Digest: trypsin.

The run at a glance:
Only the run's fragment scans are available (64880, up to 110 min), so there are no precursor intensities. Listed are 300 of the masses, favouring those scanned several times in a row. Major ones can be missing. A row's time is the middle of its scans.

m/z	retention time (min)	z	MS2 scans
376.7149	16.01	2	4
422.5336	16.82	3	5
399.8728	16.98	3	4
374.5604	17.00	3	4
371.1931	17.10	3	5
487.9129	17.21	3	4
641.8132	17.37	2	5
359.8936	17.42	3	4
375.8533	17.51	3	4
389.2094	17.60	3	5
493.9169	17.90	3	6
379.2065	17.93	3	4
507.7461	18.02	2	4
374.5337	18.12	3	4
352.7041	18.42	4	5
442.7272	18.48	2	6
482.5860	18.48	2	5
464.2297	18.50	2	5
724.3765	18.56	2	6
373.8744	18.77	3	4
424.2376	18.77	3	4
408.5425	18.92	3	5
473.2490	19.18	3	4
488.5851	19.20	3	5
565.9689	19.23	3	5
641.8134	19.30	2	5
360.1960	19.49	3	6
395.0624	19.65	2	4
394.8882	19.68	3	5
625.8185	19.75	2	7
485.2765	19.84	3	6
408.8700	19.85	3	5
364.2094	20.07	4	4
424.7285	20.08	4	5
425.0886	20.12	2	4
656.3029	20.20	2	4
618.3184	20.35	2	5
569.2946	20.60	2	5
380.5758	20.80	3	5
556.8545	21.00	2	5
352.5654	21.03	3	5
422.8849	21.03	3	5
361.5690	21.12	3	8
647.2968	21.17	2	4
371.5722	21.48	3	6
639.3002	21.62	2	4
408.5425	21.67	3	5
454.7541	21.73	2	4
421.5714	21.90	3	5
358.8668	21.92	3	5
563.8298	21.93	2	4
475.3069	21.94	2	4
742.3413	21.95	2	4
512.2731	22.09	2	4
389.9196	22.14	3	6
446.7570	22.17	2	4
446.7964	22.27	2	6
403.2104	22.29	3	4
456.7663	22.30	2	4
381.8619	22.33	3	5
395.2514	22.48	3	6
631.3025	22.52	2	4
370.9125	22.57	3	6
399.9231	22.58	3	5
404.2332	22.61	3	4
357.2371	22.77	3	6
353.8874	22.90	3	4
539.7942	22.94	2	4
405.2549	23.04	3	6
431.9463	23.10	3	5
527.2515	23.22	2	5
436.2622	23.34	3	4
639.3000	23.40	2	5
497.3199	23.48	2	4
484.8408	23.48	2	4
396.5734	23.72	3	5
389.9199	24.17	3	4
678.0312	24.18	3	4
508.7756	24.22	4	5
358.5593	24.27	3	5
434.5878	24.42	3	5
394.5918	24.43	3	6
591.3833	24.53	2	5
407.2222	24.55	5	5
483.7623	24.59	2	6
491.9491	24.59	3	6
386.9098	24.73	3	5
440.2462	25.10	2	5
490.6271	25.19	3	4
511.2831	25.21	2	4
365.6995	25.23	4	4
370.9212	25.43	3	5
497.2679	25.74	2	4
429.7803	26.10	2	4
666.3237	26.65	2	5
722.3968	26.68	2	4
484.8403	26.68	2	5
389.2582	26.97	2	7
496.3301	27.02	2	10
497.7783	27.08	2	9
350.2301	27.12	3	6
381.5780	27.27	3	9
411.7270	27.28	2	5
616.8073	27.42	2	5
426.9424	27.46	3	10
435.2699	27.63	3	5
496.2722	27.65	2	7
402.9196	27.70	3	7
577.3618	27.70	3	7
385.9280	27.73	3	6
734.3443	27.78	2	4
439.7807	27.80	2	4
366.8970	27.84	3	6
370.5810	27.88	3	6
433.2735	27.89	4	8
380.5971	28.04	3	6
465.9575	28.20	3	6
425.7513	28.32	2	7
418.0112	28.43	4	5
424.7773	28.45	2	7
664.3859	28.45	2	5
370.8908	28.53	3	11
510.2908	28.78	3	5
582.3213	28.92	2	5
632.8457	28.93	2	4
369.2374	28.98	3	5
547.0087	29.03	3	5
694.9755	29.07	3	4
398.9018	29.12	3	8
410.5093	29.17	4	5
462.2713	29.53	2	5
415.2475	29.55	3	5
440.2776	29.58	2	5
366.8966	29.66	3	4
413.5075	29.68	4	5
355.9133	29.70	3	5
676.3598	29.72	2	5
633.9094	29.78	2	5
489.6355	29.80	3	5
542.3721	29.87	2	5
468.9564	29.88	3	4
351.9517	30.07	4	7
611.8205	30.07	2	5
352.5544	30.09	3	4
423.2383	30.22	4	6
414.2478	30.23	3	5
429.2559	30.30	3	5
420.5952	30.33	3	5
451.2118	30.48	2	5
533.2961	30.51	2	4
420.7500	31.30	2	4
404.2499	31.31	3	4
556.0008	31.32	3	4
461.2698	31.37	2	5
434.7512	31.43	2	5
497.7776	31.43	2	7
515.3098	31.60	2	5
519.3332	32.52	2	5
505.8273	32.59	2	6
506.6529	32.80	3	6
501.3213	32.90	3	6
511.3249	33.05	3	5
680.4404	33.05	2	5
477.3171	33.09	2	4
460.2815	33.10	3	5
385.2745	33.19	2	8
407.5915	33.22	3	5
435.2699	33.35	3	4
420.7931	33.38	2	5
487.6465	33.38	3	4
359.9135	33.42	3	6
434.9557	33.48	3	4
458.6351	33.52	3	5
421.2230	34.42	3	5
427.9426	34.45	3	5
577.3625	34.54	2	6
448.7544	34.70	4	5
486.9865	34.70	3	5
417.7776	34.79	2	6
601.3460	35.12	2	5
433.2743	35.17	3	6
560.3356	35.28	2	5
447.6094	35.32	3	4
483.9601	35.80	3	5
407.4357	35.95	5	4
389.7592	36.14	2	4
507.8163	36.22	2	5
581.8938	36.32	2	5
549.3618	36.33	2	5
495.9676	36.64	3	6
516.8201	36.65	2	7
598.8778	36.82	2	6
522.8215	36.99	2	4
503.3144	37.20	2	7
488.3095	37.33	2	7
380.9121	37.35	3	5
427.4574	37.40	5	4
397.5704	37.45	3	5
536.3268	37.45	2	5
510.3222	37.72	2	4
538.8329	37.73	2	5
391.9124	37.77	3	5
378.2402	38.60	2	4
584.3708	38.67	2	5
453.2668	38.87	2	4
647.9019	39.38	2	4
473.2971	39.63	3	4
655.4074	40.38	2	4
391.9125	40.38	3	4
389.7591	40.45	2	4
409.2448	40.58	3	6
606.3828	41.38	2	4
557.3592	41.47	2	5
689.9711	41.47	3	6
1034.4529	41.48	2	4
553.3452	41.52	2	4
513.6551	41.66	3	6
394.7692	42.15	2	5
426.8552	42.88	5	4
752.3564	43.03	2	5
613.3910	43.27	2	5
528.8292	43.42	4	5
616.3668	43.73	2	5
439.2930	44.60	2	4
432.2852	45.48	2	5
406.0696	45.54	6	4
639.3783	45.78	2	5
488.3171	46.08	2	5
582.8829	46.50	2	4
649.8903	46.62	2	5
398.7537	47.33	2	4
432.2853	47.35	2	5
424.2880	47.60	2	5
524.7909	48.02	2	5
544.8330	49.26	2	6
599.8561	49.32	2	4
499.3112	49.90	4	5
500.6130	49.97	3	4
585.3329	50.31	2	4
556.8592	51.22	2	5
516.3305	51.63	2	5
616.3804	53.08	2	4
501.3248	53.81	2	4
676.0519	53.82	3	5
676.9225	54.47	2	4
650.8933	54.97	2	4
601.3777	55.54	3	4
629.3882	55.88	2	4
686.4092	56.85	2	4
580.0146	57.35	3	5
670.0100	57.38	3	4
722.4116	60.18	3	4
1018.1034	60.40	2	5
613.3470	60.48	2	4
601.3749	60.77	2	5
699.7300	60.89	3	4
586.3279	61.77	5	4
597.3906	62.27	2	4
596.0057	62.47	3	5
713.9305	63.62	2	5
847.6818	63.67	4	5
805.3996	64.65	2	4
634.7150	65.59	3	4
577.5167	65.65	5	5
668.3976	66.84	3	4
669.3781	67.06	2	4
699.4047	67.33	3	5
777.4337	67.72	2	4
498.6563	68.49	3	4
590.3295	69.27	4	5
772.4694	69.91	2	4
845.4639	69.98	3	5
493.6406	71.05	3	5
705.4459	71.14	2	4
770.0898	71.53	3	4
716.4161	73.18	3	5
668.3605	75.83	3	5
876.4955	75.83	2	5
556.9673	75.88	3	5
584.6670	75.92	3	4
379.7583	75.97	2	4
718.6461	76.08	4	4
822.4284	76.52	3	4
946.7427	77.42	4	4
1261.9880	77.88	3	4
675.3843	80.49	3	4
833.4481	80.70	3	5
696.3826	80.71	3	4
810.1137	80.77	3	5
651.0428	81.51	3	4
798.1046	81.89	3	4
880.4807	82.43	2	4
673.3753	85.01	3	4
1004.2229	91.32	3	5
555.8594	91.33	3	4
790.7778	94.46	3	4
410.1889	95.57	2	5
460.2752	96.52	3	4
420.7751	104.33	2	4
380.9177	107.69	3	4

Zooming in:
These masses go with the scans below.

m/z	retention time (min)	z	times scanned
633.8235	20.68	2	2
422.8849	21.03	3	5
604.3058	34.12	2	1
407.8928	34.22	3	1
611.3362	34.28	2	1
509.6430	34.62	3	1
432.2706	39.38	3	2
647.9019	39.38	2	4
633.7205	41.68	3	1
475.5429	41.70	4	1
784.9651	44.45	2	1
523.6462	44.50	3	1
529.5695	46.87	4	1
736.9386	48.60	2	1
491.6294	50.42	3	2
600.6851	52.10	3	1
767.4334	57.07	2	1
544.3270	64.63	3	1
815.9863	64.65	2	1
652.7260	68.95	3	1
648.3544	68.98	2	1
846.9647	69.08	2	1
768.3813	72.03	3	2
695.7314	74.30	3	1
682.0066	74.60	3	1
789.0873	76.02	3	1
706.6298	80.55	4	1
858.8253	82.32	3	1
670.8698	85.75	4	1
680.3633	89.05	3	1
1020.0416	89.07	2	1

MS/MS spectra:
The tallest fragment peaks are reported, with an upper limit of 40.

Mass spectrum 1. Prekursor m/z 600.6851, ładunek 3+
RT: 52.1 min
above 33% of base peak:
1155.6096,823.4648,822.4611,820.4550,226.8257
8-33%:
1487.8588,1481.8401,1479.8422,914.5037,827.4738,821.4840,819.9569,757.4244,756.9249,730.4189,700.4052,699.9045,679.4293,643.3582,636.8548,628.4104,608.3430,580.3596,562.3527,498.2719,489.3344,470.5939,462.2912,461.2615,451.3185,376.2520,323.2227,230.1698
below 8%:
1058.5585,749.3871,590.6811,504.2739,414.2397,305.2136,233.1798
Candidates:
  [+304.2071]-ALRPGSSPSGALNIR | near certain
Marked peaks:
  305.21 whole tag
  323.22 b3^2+
  376.25 b1
  414.24 y8^2+
  489.33 b2
  628.41 b3-NH3
  643.36 b11^2+
  699.90 b12^2+
  700.41 b12^2+ M+1
  730.42 y7
  756.92 b13^2+
  757.42 b13^2+ M+1
  827.47 y8
  914.50 y9
  1058.56 y11
  1155.61 y12

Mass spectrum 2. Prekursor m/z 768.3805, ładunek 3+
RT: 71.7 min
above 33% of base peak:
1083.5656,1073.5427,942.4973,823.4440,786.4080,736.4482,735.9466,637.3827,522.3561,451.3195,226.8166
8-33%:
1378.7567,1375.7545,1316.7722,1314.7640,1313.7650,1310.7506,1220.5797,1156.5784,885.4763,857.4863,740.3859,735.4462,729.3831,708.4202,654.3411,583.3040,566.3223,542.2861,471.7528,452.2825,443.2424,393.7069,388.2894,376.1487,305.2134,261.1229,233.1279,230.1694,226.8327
Candidates:
  [+304.2071]-FNYGVGMM[+15.9949]PYDADAK[+304.2071] | near certain
Marked peaks:
  233.13 internal-PY-CO
  261.12 internal-PY
  305.21 whole tag
  376.15 internal-PYD
  451.32 y1
  452.28 b1
  522.36 y2
  542.29 y7^2+
  566.32 b2
  637.38 y3
  708.42 y4
  729.38 b3
  786.41 b4
  823.44 y5
  857.49 a5
  885.48 b5
  942.50 b6
  1073.54 b7
  1083.57 y7
  1156.58 b8-CH4SO
  1220.58 b8

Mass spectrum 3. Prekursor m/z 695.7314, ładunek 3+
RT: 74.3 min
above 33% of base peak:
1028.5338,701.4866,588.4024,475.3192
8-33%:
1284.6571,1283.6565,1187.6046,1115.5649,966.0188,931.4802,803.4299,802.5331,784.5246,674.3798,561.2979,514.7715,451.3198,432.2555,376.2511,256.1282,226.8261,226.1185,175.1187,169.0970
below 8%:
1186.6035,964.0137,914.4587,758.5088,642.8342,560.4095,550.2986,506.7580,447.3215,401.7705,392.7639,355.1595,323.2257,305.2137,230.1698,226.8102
Candidates:
  [+304.2071]-AVLITPASPQELETGVR | near certain
Marked peaks:
  169.10 internal-PA
  175.12 y1
  226.12 internal-PQ
  256.13 internal-PAS
  305.21 whole tag
  355.16 internal-PQE
  376.25 b1
  432.26 y4
  447.32 a2
  475.32 b2
  514.77 y9^2+
  560.41 a3
  561.30 y5
  588.40 b3
  674.38 y6
  701.49 b4
  784.52 b5-H2O
  802.53 b5
  803.43 y7
  914.46 y8-NH3
  931.48 y8
  1028.53 y9
  1115.56 y10
  1186.60 y11
  1187.60 y11 M+1
  1283.66 y12
  1284.66 y12 M+1

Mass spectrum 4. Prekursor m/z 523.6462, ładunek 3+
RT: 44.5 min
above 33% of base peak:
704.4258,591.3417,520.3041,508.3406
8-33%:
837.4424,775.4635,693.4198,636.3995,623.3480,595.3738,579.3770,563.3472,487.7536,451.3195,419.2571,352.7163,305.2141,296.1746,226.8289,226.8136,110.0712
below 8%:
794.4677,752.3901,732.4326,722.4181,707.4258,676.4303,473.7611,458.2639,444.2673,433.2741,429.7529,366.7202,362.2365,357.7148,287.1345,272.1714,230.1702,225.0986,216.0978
Candidates:
  [+304.2071]-NTALATGGAGK[+304.2071] | near certain
Marked peaks:
  216.10 internal-TGG
  287.13 internal-ATGG
  305.21 whole tag
  419.26 b1
  451.32 y1
  508.34 y2
  520.30 b2
  563.35 a3
  579.38 y3
  591.34 b3
  636.40 y4
  676.43 a4
  693.42 y5
  704.43 b4
  775.46 b5
  794.47 y6
Further peaks fit a co-eluting peptide: [+304.2071]-GFNVDHSGK[+304.2071] [z=3] - y3 595.37, b3 623.35, b4 722.42, y4 732.43, b5 837.44

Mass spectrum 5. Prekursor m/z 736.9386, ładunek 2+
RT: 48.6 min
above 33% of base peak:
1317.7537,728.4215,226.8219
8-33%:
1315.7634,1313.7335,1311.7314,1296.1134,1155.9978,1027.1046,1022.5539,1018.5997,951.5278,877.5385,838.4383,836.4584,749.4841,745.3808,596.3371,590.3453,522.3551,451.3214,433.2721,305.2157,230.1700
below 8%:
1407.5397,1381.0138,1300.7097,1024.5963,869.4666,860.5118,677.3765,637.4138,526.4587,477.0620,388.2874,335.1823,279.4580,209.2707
Candidates:
  [+304.2071]-QYQNLAK[+304.2071] | near certain
Marked peaks:
  305.22 whole tag
  433.27 b1
  451.32 y1
  522.36 y2
  596.34 b2
  728.42 precursor-NH3^2+
  749.48 y4
  838.44 b4
  860.51 y5-NH3
  877.54 y5
  951.53 b5
  1022.55 b6

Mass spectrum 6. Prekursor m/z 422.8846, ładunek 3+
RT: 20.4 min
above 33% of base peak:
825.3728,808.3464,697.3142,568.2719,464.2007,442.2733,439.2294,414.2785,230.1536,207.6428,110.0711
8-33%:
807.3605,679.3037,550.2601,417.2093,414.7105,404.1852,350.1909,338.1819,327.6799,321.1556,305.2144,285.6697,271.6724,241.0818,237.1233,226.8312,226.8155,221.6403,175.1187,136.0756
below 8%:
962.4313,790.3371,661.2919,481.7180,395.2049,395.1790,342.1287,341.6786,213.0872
Candidates:
  [+304.2071]-HQEETYR | near certain
Marked peaks:
  110.07 imm. H
  136.08 imm. Y
  175.12 y1
  221.64 b1^2+
  285.67 b2^2+
  305.21 whole tag
  321.16 y2-NH3
  338.18 y2
  341.68 b3-NH3^2+
  350.19 b3^2+
  404.19 y6-H2O^2+
  414.28 a1
  414.71 b4^2+
  417.21 precursor-NH3^3+
  439.23 y3
  442.27 b1
  550.26 y4-H2O
  568.27 y4
  679.30 y5-H2O
  697.31 y5
  807.36 y6-H2O
  808.35 y6-NH3
  825.37 y6

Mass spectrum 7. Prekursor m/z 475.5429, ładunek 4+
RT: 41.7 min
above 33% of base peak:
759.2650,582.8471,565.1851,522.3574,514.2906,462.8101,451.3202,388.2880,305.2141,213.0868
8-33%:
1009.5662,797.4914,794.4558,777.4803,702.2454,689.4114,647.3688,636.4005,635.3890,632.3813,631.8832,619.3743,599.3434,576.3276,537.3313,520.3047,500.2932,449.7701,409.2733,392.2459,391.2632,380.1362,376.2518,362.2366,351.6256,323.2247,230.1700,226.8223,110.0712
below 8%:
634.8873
Candidates:
  [+304.2071]-SQK[+304.2071]PDVNAK[+304.2071] | near certain
Marked peaks:
  305.21 whole tag
  392.25 b1
  451.32 y1
  520.30 b2
  522.36 y2
  582.85 b5^2+
  619.37 y3-NH3
  632.38 b6^2+
  636.40 y3

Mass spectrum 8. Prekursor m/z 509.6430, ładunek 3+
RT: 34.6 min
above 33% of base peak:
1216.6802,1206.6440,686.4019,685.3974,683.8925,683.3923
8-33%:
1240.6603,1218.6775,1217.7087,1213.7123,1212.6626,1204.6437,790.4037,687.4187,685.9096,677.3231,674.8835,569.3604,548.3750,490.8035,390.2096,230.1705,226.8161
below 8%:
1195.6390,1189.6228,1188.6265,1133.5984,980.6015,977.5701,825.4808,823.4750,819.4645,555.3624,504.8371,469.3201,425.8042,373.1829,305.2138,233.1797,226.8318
Candidates:
  [+304.2071]-K[+304.2071]ISAESQR | very likely
Marked peaks:
  305.21 whole tag
  373.18 y3-NH3
  390.21 y3
  425.80 b2^2+
  469.32 b3^2+
  504.84 b4^2+
  569.36 b5^2+
  677.32 y6
  790.40 y7

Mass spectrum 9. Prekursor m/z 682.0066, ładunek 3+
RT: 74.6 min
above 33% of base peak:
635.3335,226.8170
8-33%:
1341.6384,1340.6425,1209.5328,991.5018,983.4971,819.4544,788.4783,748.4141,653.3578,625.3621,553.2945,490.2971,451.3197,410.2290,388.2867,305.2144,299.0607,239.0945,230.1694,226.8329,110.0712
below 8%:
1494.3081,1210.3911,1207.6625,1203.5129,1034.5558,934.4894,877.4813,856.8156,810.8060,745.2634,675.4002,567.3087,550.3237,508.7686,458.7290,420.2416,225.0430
Candidates:
  [+304.2071]-DFHPDHGWESLLMR | very likely
Marked peaks:
  110.07 imm. H
  305.21 whole tag
  420.24 b1
  458.73 b5^2+
  567.31 b2
  934.49 y7
  991.50 y8
  1340.64 y11
  1341.64 y11 M+1

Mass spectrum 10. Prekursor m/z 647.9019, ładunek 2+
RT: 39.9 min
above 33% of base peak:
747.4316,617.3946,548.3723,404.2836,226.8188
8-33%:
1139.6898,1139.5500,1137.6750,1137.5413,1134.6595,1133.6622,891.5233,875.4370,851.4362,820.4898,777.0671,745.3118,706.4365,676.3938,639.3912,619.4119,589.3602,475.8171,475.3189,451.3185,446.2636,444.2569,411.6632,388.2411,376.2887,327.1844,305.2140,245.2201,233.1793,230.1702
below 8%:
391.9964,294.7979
Candidates:
  [+304.2071]-VANSAPK[+304.2071] | near certain
Marked peaks:
  305.21 whole tag
  376.29 a1
  404.28 b1
  446.26 y6^2+
  451.32 y1
  475.32 b2
  548.37 y2
  589.36 b3
  619.41 y3
  639.39 precursor-NH3^2+
  676.39 b4
  706.44 y4
  747.43 b5
  820.49 y5
  891.52 y6

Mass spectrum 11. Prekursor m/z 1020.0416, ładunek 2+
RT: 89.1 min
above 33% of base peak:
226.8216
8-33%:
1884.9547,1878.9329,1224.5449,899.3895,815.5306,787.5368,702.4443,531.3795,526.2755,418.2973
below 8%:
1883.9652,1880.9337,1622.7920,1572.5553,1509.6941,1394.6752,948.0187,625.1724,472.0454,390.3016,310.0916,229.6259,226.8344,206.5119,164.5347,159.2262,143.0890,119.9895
Candidates:
  [+304.2071]-LLNGIPIDEEDFFGR | near certain
Marked peaks:
  390.30 a1
  418.30 b1
  526.28 y4
  531.38 b2
  702.44 b4
  787.54 a5
  815.53 b5
  899.39 y7
  1224.54 y10
  1394.68 y12

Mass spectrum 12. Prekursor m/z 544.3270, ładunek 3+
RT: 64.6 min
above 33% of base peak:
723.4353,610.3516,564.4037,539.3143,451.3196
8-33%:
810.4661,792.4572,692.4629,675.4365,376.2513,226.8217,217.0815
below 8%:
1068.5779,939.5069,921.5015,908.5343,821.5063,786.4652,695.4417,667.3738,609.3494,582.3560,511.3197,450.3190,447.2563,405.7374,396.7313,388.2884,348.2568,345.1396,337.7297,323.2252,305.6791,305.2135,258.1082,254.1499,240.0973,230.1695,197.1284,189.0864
Candidates:
  [+304.2071]-AYALSEQLK[+304.2071] | near certain
Marked peaks:
  189.09 internal-SE-CO
  217.08 internal-SE
  240.10 internal-EQ-H2O
  258.11 internal-EQ
  305.21 whole tag
  345.14 internal-SEQ
  348.26 a1
  376.25 b1
  451.32 y1
  539.31 b2
  564.40 y2
  582.36 a3
  610.35 b3
  675.44 y3-NH3
  692.46 y3
  695.44 a4
  723.44 b4
  792.46 b5-H2O
  810.47 b5
  821.51 y4
  908.53 y5
  921.50 b6-H2O
  939.51 b6

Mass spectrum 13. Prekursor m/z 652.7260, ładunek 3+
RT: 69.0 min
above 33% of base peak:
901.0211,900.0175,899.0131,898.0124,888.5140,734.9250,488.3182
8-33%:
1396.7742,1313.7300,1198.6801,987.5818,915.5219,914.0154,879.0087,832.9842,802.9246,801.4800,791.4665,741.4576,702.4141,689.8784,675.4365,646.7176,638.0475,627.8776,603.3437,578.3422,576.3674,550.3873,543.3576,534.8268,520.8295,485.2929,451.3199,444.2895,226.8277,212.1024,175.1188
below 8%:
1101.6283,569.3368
Candidates:
  [+304.2071]-RVPTPNVSVVDLTVR | near certain
Marked peaks:
  175.12 y1
  212.10 internal-PN
  485.29 b6^2+
  488.32 y4
  534.83 b7^2+
  543.36 b2-NH3
  569.34 b8-H2O^2+
  578.34 b8^2+
  603.34 y5
  627.88 b9^2+
  646.72 precursor-H2O^3+
  702.41 y6
  734.93 b11^2+
  741.46 b4-NH3
  791.47 b12^2+
  801.48 y7
  832.98 b13-H2O^2+
  888.51 y8
  987.58 y9
  1101.63 y10
  1198.68 y11
  1396.77 y13

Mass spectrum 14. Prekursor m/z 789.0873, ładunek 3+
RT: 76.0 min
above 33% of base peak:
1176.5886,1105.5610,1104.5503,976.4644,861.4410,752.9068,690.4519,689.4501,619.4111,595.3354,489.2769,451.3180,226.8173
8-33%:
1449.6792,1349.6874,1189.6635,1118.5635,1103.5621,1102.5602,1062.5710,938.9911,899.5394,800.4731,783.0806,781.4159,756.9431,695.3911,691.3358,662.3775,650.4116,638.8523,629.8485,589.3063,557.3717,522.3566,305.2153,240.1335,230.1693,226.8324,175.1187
Candidates:
  [+304.2071]-RIWGVTGDSLN[+0.9840]GLSDSLNR | near certain
Marked peaks:
  175.12 y1
  305.22 whole tag
  489.28 y4
  557.37 b2-NH3
  595.34 b8^2+
  629.85 b9-H2O^2+
  638.85 b9^2+
  691.34 y6
  695.39 b10^2+
  752.91 b11^2+
  781.42 b12^2+
  783.08 precursor-H2O^3+
  800.47 b4-NH3
  861.44 y8
  899.54 b5-NH3
  938.99 b15^2+
  976.46 y9
  1176.59 y11
  1189.66 b8
  1449.68 y14

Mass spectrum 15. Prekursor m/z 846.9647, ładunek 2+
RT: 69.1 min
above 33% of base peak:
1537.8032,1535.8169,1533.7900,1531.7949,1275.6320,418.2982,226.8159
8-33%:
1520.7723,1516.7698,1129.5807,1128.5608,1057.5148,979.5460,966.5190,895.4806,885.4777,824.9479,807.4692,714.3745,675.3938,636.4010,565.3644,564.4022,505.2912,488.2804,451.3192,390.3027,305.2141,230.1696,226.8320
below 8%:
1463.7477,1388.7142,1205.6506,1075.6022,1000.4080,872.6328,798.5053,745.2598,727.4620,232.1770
Candidates:
  [+304.2071]-LFAGNATPELAQ[+0.9840]R | very likely
Marked peaks:
  305.21 whole tag
  390.30 a1
  418.30 b1
  488.28 y4
  565.36 b2
  636.40 b3
  714.37 y6
  807.47 b5
  979.55 b7
  1057.51 y10
  1128.56 y11
  1205.65 b9
  1275.63 y12

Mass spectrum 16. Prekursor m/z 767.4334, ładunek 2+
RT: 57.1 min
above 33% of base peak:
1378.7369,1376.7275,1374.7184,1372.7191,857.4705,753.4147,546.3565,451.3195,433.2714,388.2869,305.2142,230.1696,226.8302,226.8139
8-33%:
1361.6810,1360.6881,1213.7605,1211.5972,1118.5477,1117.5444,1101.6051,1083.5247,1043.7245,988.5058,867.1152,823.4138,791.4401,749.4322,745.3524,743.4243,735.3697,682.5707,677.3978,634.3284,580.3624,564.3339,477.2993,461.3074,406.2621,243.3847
Candidates:
  [+304.2071]-QLMNYEK[+304.2071] | near certain
Marked peaks:
  305.21 whole tag
  433.27 b1
  451.32 y1
  546.36 b2
  580.36 y2
  677.40 b3
  743.42 y3
  791.44 b4
  857.47 y4
  988.51 y5

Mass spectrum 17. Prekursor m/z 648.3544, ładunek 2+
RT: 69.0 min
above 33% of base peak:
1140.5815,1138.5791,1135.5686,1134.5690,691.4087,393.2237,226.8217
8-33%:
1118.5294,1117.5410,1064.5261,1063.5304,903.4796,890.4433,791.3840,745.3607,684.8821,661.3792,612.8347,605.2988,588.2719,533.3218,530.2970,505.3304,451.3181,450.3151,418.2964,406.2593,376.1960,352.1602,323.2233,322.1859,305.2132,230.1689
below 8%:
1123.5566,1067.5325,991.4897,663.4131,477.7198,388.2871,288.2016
Candidates:
  [+304.2071]-TVWPDRFA | near certain
Marked peaks:
  305.21 whole tag
  376.20 y3-NH3
  393.22 y3
  406.26 b1
  505.33 b2
  530.30 b6^2+
  588.27 y5-NH3
  605.30 y5
  663.41 a3
  691.41 b3
  791.38 y6
  890.44 y7
  903.48 b5

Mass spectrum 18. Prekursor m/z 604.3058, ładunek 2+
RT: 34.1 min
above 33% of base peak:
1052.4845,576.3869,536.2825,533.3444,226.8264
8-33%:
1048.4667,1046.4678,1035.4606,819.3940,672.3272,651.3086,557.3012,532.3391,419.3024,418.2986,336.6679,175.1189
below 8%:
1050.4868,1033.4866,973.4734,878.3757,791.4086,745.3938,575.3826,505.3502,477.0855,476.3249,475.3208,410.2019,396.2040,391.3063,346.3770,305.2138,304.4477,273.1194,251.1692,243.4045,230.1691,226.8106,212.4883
Candidates:
  [+304.2071]-HDDFVDR | very likely
Marked peaks:
  175.12 y1
  273.12 y2-NH3
  305.21 whole tag
  410.20 b4^2+
  536.28 y4
  557.30 b2
  651.31 y5
  672.33 b3
  819.39 b4
  1033.49 b6

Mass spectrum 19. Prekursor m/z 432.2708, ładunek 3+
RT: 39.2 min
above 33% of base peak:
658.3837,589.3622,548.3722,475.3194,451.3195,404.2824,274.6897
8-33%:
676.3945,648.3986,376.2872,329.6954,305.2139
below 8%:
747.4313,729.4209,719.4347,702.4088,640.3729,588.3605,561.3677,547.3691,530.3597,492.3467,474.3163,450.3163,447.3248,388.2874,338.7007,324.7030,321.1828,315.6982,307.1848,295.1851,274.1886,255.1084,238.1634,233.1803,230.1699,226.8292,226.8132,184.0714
Same neutral mass as scan 10, in a different charge state. The peaks in common include that scan's b1, b2, b3, b4, b5, y1 and y2.
Candidates:
  [+304.2071]-VANSAPK[+304.2071] | near certain
Marked peaks:
  274.69 y2^2+
  305.21 whole tag
  376.29 a1
  404.28 b1
  447.32 a2
  451.32 y1
  475.32 b2
  530.36 y2-H2O
  548.37 y2
  561.37 a3
  589.36 b3
  648.40 a4
  658.38 b4-H2O
  676.39 b4
  719.43 a5
  729.42 b5-H2O
  747.43 b5

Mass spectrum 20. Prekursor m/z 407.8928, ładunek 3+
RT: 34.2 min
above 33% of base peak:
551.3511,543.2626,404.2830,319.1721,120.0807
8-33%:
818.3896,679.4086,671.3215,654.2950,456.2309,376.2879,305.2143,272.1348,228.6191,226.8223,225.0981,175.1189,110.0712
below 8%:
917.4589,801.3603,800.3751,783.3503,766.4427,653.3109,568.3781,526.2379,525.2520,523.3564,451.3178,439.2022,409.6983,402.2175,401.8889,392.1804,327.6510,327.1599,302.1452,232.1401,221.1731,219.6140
Candidates:
  [+304.2071]-VFQSHSGR | near certain
Marked peaks:
  110.07 imm. H
  120.08 imm. F
  175.12 y1
  219.61 y4-H2O^2+
  225.10 internal-SH
  228.62 y4^2+
  232.14 y2
  272.13 y5^2+
  302.15 y3-NH3
  305.21 whole tag
  319.17 y3
  327.16 y6-H2O^2+
  327.65 y6-NH3^2+
  376.29 a1
  401.89 precursor-H2O^3+
  402.22 precursor-NH3^3+
  404.28 b1
  409.70 y7^2+
  439.20 y4-NH3
  456.23 y4
  523.36 a2
  525.25 y5-H2O
  526.24 y5-NH3
  543.26 y5
  551.35 b2
  653.31 y6-H2O
  654.30 y6-NH3
  671.32 y6
  679.41 b3
  766.44 b4
  800.38 y7-H2O
  801.36 y7-NH3
  818.39 y7

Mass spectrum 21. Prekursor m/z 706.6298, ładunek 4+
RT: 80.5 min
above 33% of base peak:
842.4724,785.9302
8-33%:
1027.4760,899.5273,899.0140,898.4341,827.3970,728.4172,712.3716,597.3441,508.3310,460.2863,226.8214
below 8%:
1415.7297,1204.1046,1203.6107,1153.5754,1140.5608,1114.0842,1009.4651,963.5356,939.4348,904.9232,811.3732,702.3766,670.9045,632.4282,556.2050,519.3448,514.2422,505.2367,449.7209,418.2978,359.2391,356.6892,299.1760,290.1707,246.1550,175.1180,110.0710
Candidates:
  [+304.2071]-LTIQVRPPMDDLLEADDHTIAR | near certain
Marked peaks:
  110.07 imm. H
  175.12 y1
  246.16 y2
  290.17 y5-H2O^2+
  299.18 y5^2+
  356.69 y6^2+
  359.24 y3
  418.30 b1
  449.72 y8^2+
  460.29 y4
  505.24 y9-H2O^2+
  508.33 b6^2+
  514.24 y9^2+
  519.34 b2
  556.21 internal-PPMDD
  597.34 y5
  632.43 b3
  670.90 b9^2+
  702.38 precursor-NH3^4+
  712.37 y6
  728.42 b10^2+
  785.93 b11^2+
  827.40 y7
  842.47 b12^2+
  898.43 y8
  899.01 b13^2+
  904.92 y16^2+
  963.54 b14^2+
  1009.47 y9-H2O
  1027.48 y9
  1114.08 b17^2+
  1140.56 y10
  1203.61 y21^2+
  1204.10 y21^2+ M+1

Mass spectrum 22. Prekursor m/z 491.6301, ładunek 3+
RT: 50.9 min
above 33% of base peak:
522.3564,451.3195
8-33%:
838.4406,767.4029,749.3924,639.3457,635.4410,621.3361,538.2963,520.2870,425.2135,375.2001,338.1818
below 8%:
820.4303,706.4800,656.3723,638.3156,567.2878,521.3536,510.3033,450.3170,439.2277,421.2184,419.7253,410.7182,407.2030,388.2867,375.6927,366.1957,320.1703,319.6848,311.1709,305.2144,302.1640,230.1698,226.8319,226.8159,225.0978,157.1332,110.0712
Same neutral mass as scan 5, in a different charge state, but 2 min later. Recurring here: that scan's b4, y1 and y2.
Candidates:
  [+304.2071]-QYQNLAK[+304.2071] | toss-up
Marked peaks:
  305.21 whole tag
  451.32 y1
  522.36 y2
  635.44 y3
  820.43 b4-H2O
  838.44 b4

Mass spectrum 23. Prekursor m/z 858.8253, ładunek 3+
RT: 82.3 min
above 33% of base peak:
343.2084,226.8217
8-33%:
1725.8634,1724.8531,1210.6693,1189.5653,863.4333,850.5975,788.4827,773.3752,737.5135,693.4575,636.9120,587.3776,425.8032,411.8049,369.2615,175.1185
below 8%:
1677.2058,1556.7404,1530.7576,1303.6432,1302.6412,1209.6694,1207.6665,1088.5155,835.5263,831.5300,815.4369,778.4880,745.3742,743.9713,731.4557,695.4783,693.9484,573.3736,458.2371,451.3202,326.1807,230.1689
Candidates:
  [+304.2071]-K[+304.2071]IPPEVLTSLN[+0.9840]SIDDPAR | near certain
Marked peaks:
  175.12 y1
  326.18 y3-NH3
  343.21 y3
  369.26 b1^2+
  425.80 b2^2+
  458.24 y4
  587.38 b5^2+
  636.91 b6^2+
  693.46 b7^2+
  737.51 b1
  743.97 b8^2+
  773.38 y7
  778.49 b9-H2O^2+
  835.53 b10-NH3^2+
  850.60 b2
  1088.52 y10
  1189.57 y11
  1302.64 y12
  1303.64 y12 M+1
  1530.76 y14
  1724.85 y16
  1725.86 y16 M+1

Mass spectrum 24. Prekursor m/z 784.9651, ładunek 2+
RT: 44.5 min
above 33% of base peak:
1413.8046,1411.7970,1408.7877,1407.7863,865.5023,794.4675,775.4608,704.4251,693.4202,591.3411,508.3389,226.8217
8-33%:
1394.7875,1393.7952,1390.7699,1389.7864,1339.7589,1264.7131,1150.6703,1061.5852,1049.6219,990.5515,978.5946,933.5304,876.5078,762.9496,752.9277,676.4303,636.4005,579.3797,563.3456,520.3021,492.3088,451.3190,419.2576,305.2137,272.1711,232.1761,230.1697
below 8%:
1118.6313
The same neutral mass as scan 4, at another charge and at about the same time. Shared peaks include scan 4's b4, b5, y1, y2, y3, y4, y5 and y6.
Candidates:
  [+304.2071]-NTALATGGAGK[+304.2071] | near certain
Marked peaks:
  305.21 whole tag
  419.26 b1
  451.32 y1
  492.31 a2
  508.34 y2
  520.30 b2
  563.35 a3
  579.38 y3
  591.34 b3
  636.40 y4
  676.43 a4
  693.42 y5
  704.43 b4
  775.46 b5
  794.47 y6
  865.50 y7
  876.51 b6
  933.53 b7
  978.59 y8
  990.55 b8
  1049.62 y9
  1061.59 b9
  1150.67 y10

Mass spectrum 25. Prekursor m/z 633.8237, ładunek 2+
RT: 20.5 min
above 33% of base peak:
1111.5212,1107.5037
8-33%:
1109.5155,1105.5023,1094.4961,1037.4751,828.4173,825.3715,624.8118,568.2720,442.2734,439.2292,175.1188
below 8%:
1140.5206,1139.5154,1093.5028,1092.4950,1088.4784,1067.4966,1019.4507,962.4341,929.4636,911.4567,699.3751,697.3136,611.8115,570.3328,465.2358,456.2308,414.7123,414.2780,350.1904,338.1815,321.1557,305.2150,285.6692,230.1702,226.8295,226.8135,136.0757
The same neutral mass as scan 6, in a different charge state and at about the same time. Recurring here: that scan's b1, b4^2+, y1, y2, y3, y4, y5 and y6.
Candidates:
  [+304.2071]-HQEETYR | near certain
Marked peaks:
  136.08 imm. Y
  175.12 y1
  305.22 whole tag
  321.16 y2-NH3
  338.18 y2
  414.28 a1
  414.71 b4^2+
  439.23 y3
  442.27 b1
  456.23 b5-H2O^2+
  465.24 b5^2+
  568.27 y4
  570.33 b2
  624.81 precursor-H2O^2+
  697.31 y5
  699.38 b3
  825.37 y6
  828.42 b4
  911.46 b5-H2O
  929.46 b5

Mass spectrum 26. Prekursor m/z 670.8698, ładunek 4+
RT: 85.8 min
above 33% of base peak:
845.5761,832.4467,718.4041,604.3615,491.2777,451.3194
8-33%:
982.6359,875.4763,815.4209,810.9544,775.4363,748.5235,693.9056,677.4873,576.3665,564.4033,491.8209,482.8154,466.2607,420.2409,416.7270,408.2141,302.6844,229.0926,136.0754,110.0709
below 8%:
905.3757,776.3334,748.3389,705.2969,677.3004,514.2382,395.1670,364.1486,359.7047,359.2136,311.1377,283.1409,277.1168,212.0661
Candidates:
  [+304.2071]-DAINNVEAYFEQHPALLK[+304.2071] | near certain
Marked peaks:
  110.07 imm. H
  136.08 imm. Y
  229.09 internal-NN
  277.12 internal-FE
  283.14 internal-YF-CO
  311.14 internal-YF
  364.15 internal-EAY
  395.17 internal-EQH
  420.24 b1
  451.32 y1
  491.28 b2
  491.82 y6^2+
  564.40 y2
  576.37 a3
  604.36 b3
  677.49 y3
  693.91 y9^2+
  718.40 b4
  748.52 y4
  775.44 y10^2+
  810.95 y11^2+
  815.42 b5-NH3
  832.45 b5
  845.58 y5
  875.48 y12^2+
  982.64 y6

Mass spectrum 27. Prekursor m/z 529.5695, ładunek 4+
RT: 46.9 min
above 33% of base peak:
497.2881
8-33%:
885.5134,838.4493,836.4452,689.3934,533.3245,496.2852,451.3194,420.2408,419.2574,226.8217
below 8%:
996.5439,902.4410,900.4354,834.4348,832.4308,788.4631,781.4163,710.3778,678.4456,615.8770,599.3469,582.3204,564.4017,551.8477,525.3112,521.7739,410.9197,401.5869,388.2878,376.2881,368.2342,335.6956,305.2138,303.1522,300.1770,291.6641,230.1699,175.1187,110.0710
Candidates:
  [+304.2071]-DIHK[+304.2071]QPVSQSLVR | near certain
Marked peaks:
  110.07 imm. H
  175.12 y1
  305.21 whole tag
  335.70 b3^2+
  368.23 b4^3+
  410.92 b5^3+
  420.24 b1
  525.31 precursor-NH3^4+
  533.32 b2
  551.85 b4^2+
  615.88 b5^2+
  689.39 y6
  788.46 y7
  885.51 y8
  996.54 y9-NH3

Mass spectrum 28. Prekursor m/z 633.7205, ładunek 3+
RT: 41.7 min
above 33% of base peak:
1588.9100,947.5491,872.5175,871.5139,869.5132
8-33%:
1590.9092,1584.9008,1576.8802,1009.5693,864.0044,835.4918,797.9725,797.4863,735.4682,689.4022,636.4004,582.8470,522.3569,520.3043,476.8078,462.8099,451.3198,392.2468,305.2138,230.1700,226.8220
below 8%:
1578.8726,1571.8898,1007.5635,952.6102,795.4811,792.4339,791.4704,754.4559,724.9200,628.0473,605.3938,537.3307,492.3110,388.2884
The same neutral mass as scan 7, at another charge and at about the same time. Shared peaks include scan 7's b1, b2, b5^2+, y1, y2 and y3.
Candidates:
  [+304.2071]-SQK[+304.2071]PDVNAK[+304.2071] | near certain
Marked peaks:
  305.21 whole tag
  392.25 b1
  451.32 y1
  476.81 b3^2+
  492.31 a2
  520.30 b2
  522.36 y2
  582.85 b5^2+
  628.05 precursor-NH3^3+
  636.40 y3
  689.40 b7^2+
  724.92 b8^2+
  735.47 y4
  754.46 y8^2+
  947.55 y6
  952.61 b3

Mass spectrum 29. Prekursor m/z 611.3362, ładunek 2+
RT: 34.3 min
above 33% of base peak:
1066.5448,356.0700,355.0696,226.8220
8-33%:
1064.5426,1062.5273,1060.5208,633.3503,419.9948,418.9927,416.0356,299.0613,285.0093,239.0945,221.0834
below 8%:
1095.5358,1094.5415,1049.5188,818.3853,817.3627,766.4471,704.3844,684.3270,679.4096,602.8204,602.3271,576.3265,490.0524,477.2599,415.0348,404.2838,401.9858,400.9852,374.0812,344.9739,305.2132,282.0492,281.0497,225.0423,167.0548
Same neutral mass as scan 20, at another charge and at about the same time. The peaks in common include scan 20's b1, b3, b4 and y7.
Candidates:
  [+304.2071]-VFQSHSGR | very likely
Marked peaks:
  305.21 whole tag
  404.28 b1
  602.33 precursor-H2O^2+
  602.82 precursor-NH3^2+
  679.41 b3
  766.45 b4
  818.39 y7

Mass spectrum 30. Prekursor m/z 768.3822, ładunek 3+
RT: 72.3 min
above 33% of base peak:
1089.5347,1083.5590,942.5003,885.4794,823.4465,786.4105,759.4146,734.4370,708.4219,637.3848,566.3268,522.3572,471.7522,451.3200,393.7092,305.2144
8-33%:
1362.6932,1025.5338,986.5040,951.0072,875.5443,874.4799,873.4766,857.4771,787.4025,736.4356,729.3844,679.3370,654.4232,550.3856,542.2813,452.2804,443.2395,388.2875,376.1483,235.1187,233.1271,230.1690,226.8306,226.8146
Same precursor as scan 2. A modification may sit on another residue here, which would move the fragments between the two sites. Recurring here: scan 2's b6, y1, y2, y3, y4, y5, y7 and y7^2+.
Candidates:
  [+304.2071]-FNYGVGM[+15.9949]MPYDADAK[+304.2071] | very likely
Marked peaks:
  305.21 whole tag
  376.15 internal-PYD
  451.32 y1
  452.28 b1
  522.36 y2
  542.28 y7^2+
  566.33 b2
  637.38 y3
  708.42 y4
  729.38 b3
  786.41 b4
  823.45 y5
  885.48 b5
  942.50 b6
  986.50 y6
  1025.53 b7-CH4SO
  1083.56 y7
  1089.53 b7

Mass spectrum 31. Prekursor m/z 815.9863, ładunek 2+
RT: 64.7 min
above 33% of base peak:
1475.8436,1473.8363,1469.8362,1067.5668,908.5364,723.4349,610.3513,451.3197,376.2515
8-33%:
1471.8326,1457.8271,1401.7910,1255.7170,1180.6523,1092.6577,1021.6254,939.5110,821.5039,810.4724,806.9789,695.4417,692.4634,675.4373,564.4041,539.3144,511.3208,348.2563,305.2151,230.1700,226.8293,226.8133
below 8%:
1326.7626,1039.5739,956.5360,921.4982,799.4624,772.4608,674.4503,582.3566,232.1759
The same neutral mass as scan 12, at another charge and at about the same time. The peaks in common include that scan's b4, b5, b6, y1, y2, y3, y4 and y5.
Candidates:
  [+304.2071]-AYALSEQLK[+304.2071] | near certain
Marked peaks:
  305.22 whole tag
  348.26 a1
  376.25 b1
  451.32 y1
  539.31 b2
  564.40 y2
  582.36 a3
  610.35 b3
  674.45 y3-H2O
  675.44 y3-NH3
  692.46 y3
  695.44 a4
  723.43 b4
  806.98 precursor-H2O^2+
  810.47 b5
  821.50 y4
  908.54 y5
  921.50 b6-H2O
  939.51 b6
  1021.63 y6
  1039.57 a7
  1067.57 b7
  1092.66 y7
  1180.65 b8
  1255.72 y8

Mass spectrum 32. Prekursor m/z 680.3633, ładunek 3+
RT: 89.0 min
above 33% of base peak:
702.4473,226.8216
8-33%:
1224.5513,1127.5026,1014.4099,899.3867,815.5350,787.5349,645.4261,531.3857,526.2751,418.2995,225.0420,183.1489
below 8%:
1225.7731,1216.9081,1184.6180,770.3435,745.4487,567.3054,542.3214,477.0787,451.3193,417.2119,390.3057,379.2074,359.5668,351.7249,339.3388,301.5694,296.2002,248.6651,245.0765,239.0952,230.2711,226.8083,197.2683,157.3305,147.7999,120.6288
The same neutral mass as scan 11, at another charge and at about the same time. Shared peaks include that scan's b1, b2, b4, b5, y4, y7 and y10.
Candidates:
  [+304.2071]-LLNGIPIDEEDFFGR | near certain
Marked peaks:
  245.08 internal-DE
  379.21 y3
  390.31 a1
  418.30 b1
  526.28 y4
  531.39 b2
  645.43 b3
  702.45 b4
  770.34 y6
  787.53 a5
  815.54 b5
  899.39 y7
  1014.41 y8
  1127.50 y9
  1224.55 y10

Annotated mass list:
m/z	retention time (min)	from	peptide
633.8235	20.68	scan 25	[+304.2071]-HQEETYR
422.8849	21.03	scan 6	[+304.2071]-HQEETYR
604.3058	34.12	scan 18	[+304.2071]-HDDFVDR
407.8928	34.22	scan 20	[+304.2071]-VFQSHSGR
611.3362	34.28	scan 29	[+304.2071]-VFQSHSGR
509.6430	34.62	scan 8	[+304.2071]-K[+304.2071]ISAESQR
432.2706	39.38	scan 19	[+304.2071]-VANSAPK[+304.2071]
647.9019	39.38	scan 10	[+304.2071]-VANSAPK[+304.2071]
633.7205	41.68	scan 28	[+304.2071]-SQK[+304.2071]PDVNAK[+304.2071]
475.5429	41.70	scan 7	[+304.2071]-SQK[+304.2071]PDVNAK[+304.2071]
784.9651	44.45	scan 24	[+304.2071]-NTALATGGAGK[+304.2071]
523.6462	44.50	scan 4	[+304.2071]-NTALATGGAGK[+304.2071]
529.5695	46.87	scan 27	[+304.2071]-DIHK[+304.2071]QPVSQSLVR
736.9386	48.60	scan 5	[+304.2071]-QYQNLAK[+304.2071]
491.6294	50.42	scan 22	[+304.2071]-QYQNLAK[+304.2071] (uncertain)
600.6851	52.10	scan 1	[+304.2071]-ALRPGSSPSGALNIR
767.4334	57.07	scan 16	[+304.2071]-QLMNYEK[+304.2071]
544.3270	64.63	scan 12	[+304.2071]-AYALSEQLK[+304.2071]
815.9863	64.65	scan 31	[+304.2071]-AYALSEQLK[+304.2071]
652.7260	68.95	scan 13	[+304.2071]-RVPTPNVSVVDLTVR
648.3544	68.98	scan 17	[+304.2071]-TVWPDRFA
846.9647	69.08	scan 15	[+304.2071]-LFAGNATPELAQ[+0.9840]R
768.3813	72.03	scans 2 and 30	[+304.2071]-FNYGVGMM[+15.9949]PYDADAK[+304.2071]
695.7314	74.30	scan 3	[+304.2071]-AVLITPASPQELETGVR
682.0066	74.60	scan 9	[+304.2071]-DFHPDHGWESLLMR
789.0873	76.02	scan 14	[+304.2071]-RIWGVTGDSLN[+0.9840]GLSDSLNR
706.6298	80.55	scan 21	[+304.2071]-LTIQVRPPMDDLLEADDHTIAR
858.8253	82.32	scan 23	[+304.2071]-K[+304.2071]IPPEVLTSLN[+0.9840]SIDDPAR
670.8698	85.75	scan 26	[+304.2071]-DAINNVEAYFEQHPALLK[+304.2071]
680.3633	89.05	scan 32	[+304.2071]-LLNGIPIDEEDFFGR
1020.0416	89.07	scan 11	[+304.2071]-LLNGIPIDEEDFFGR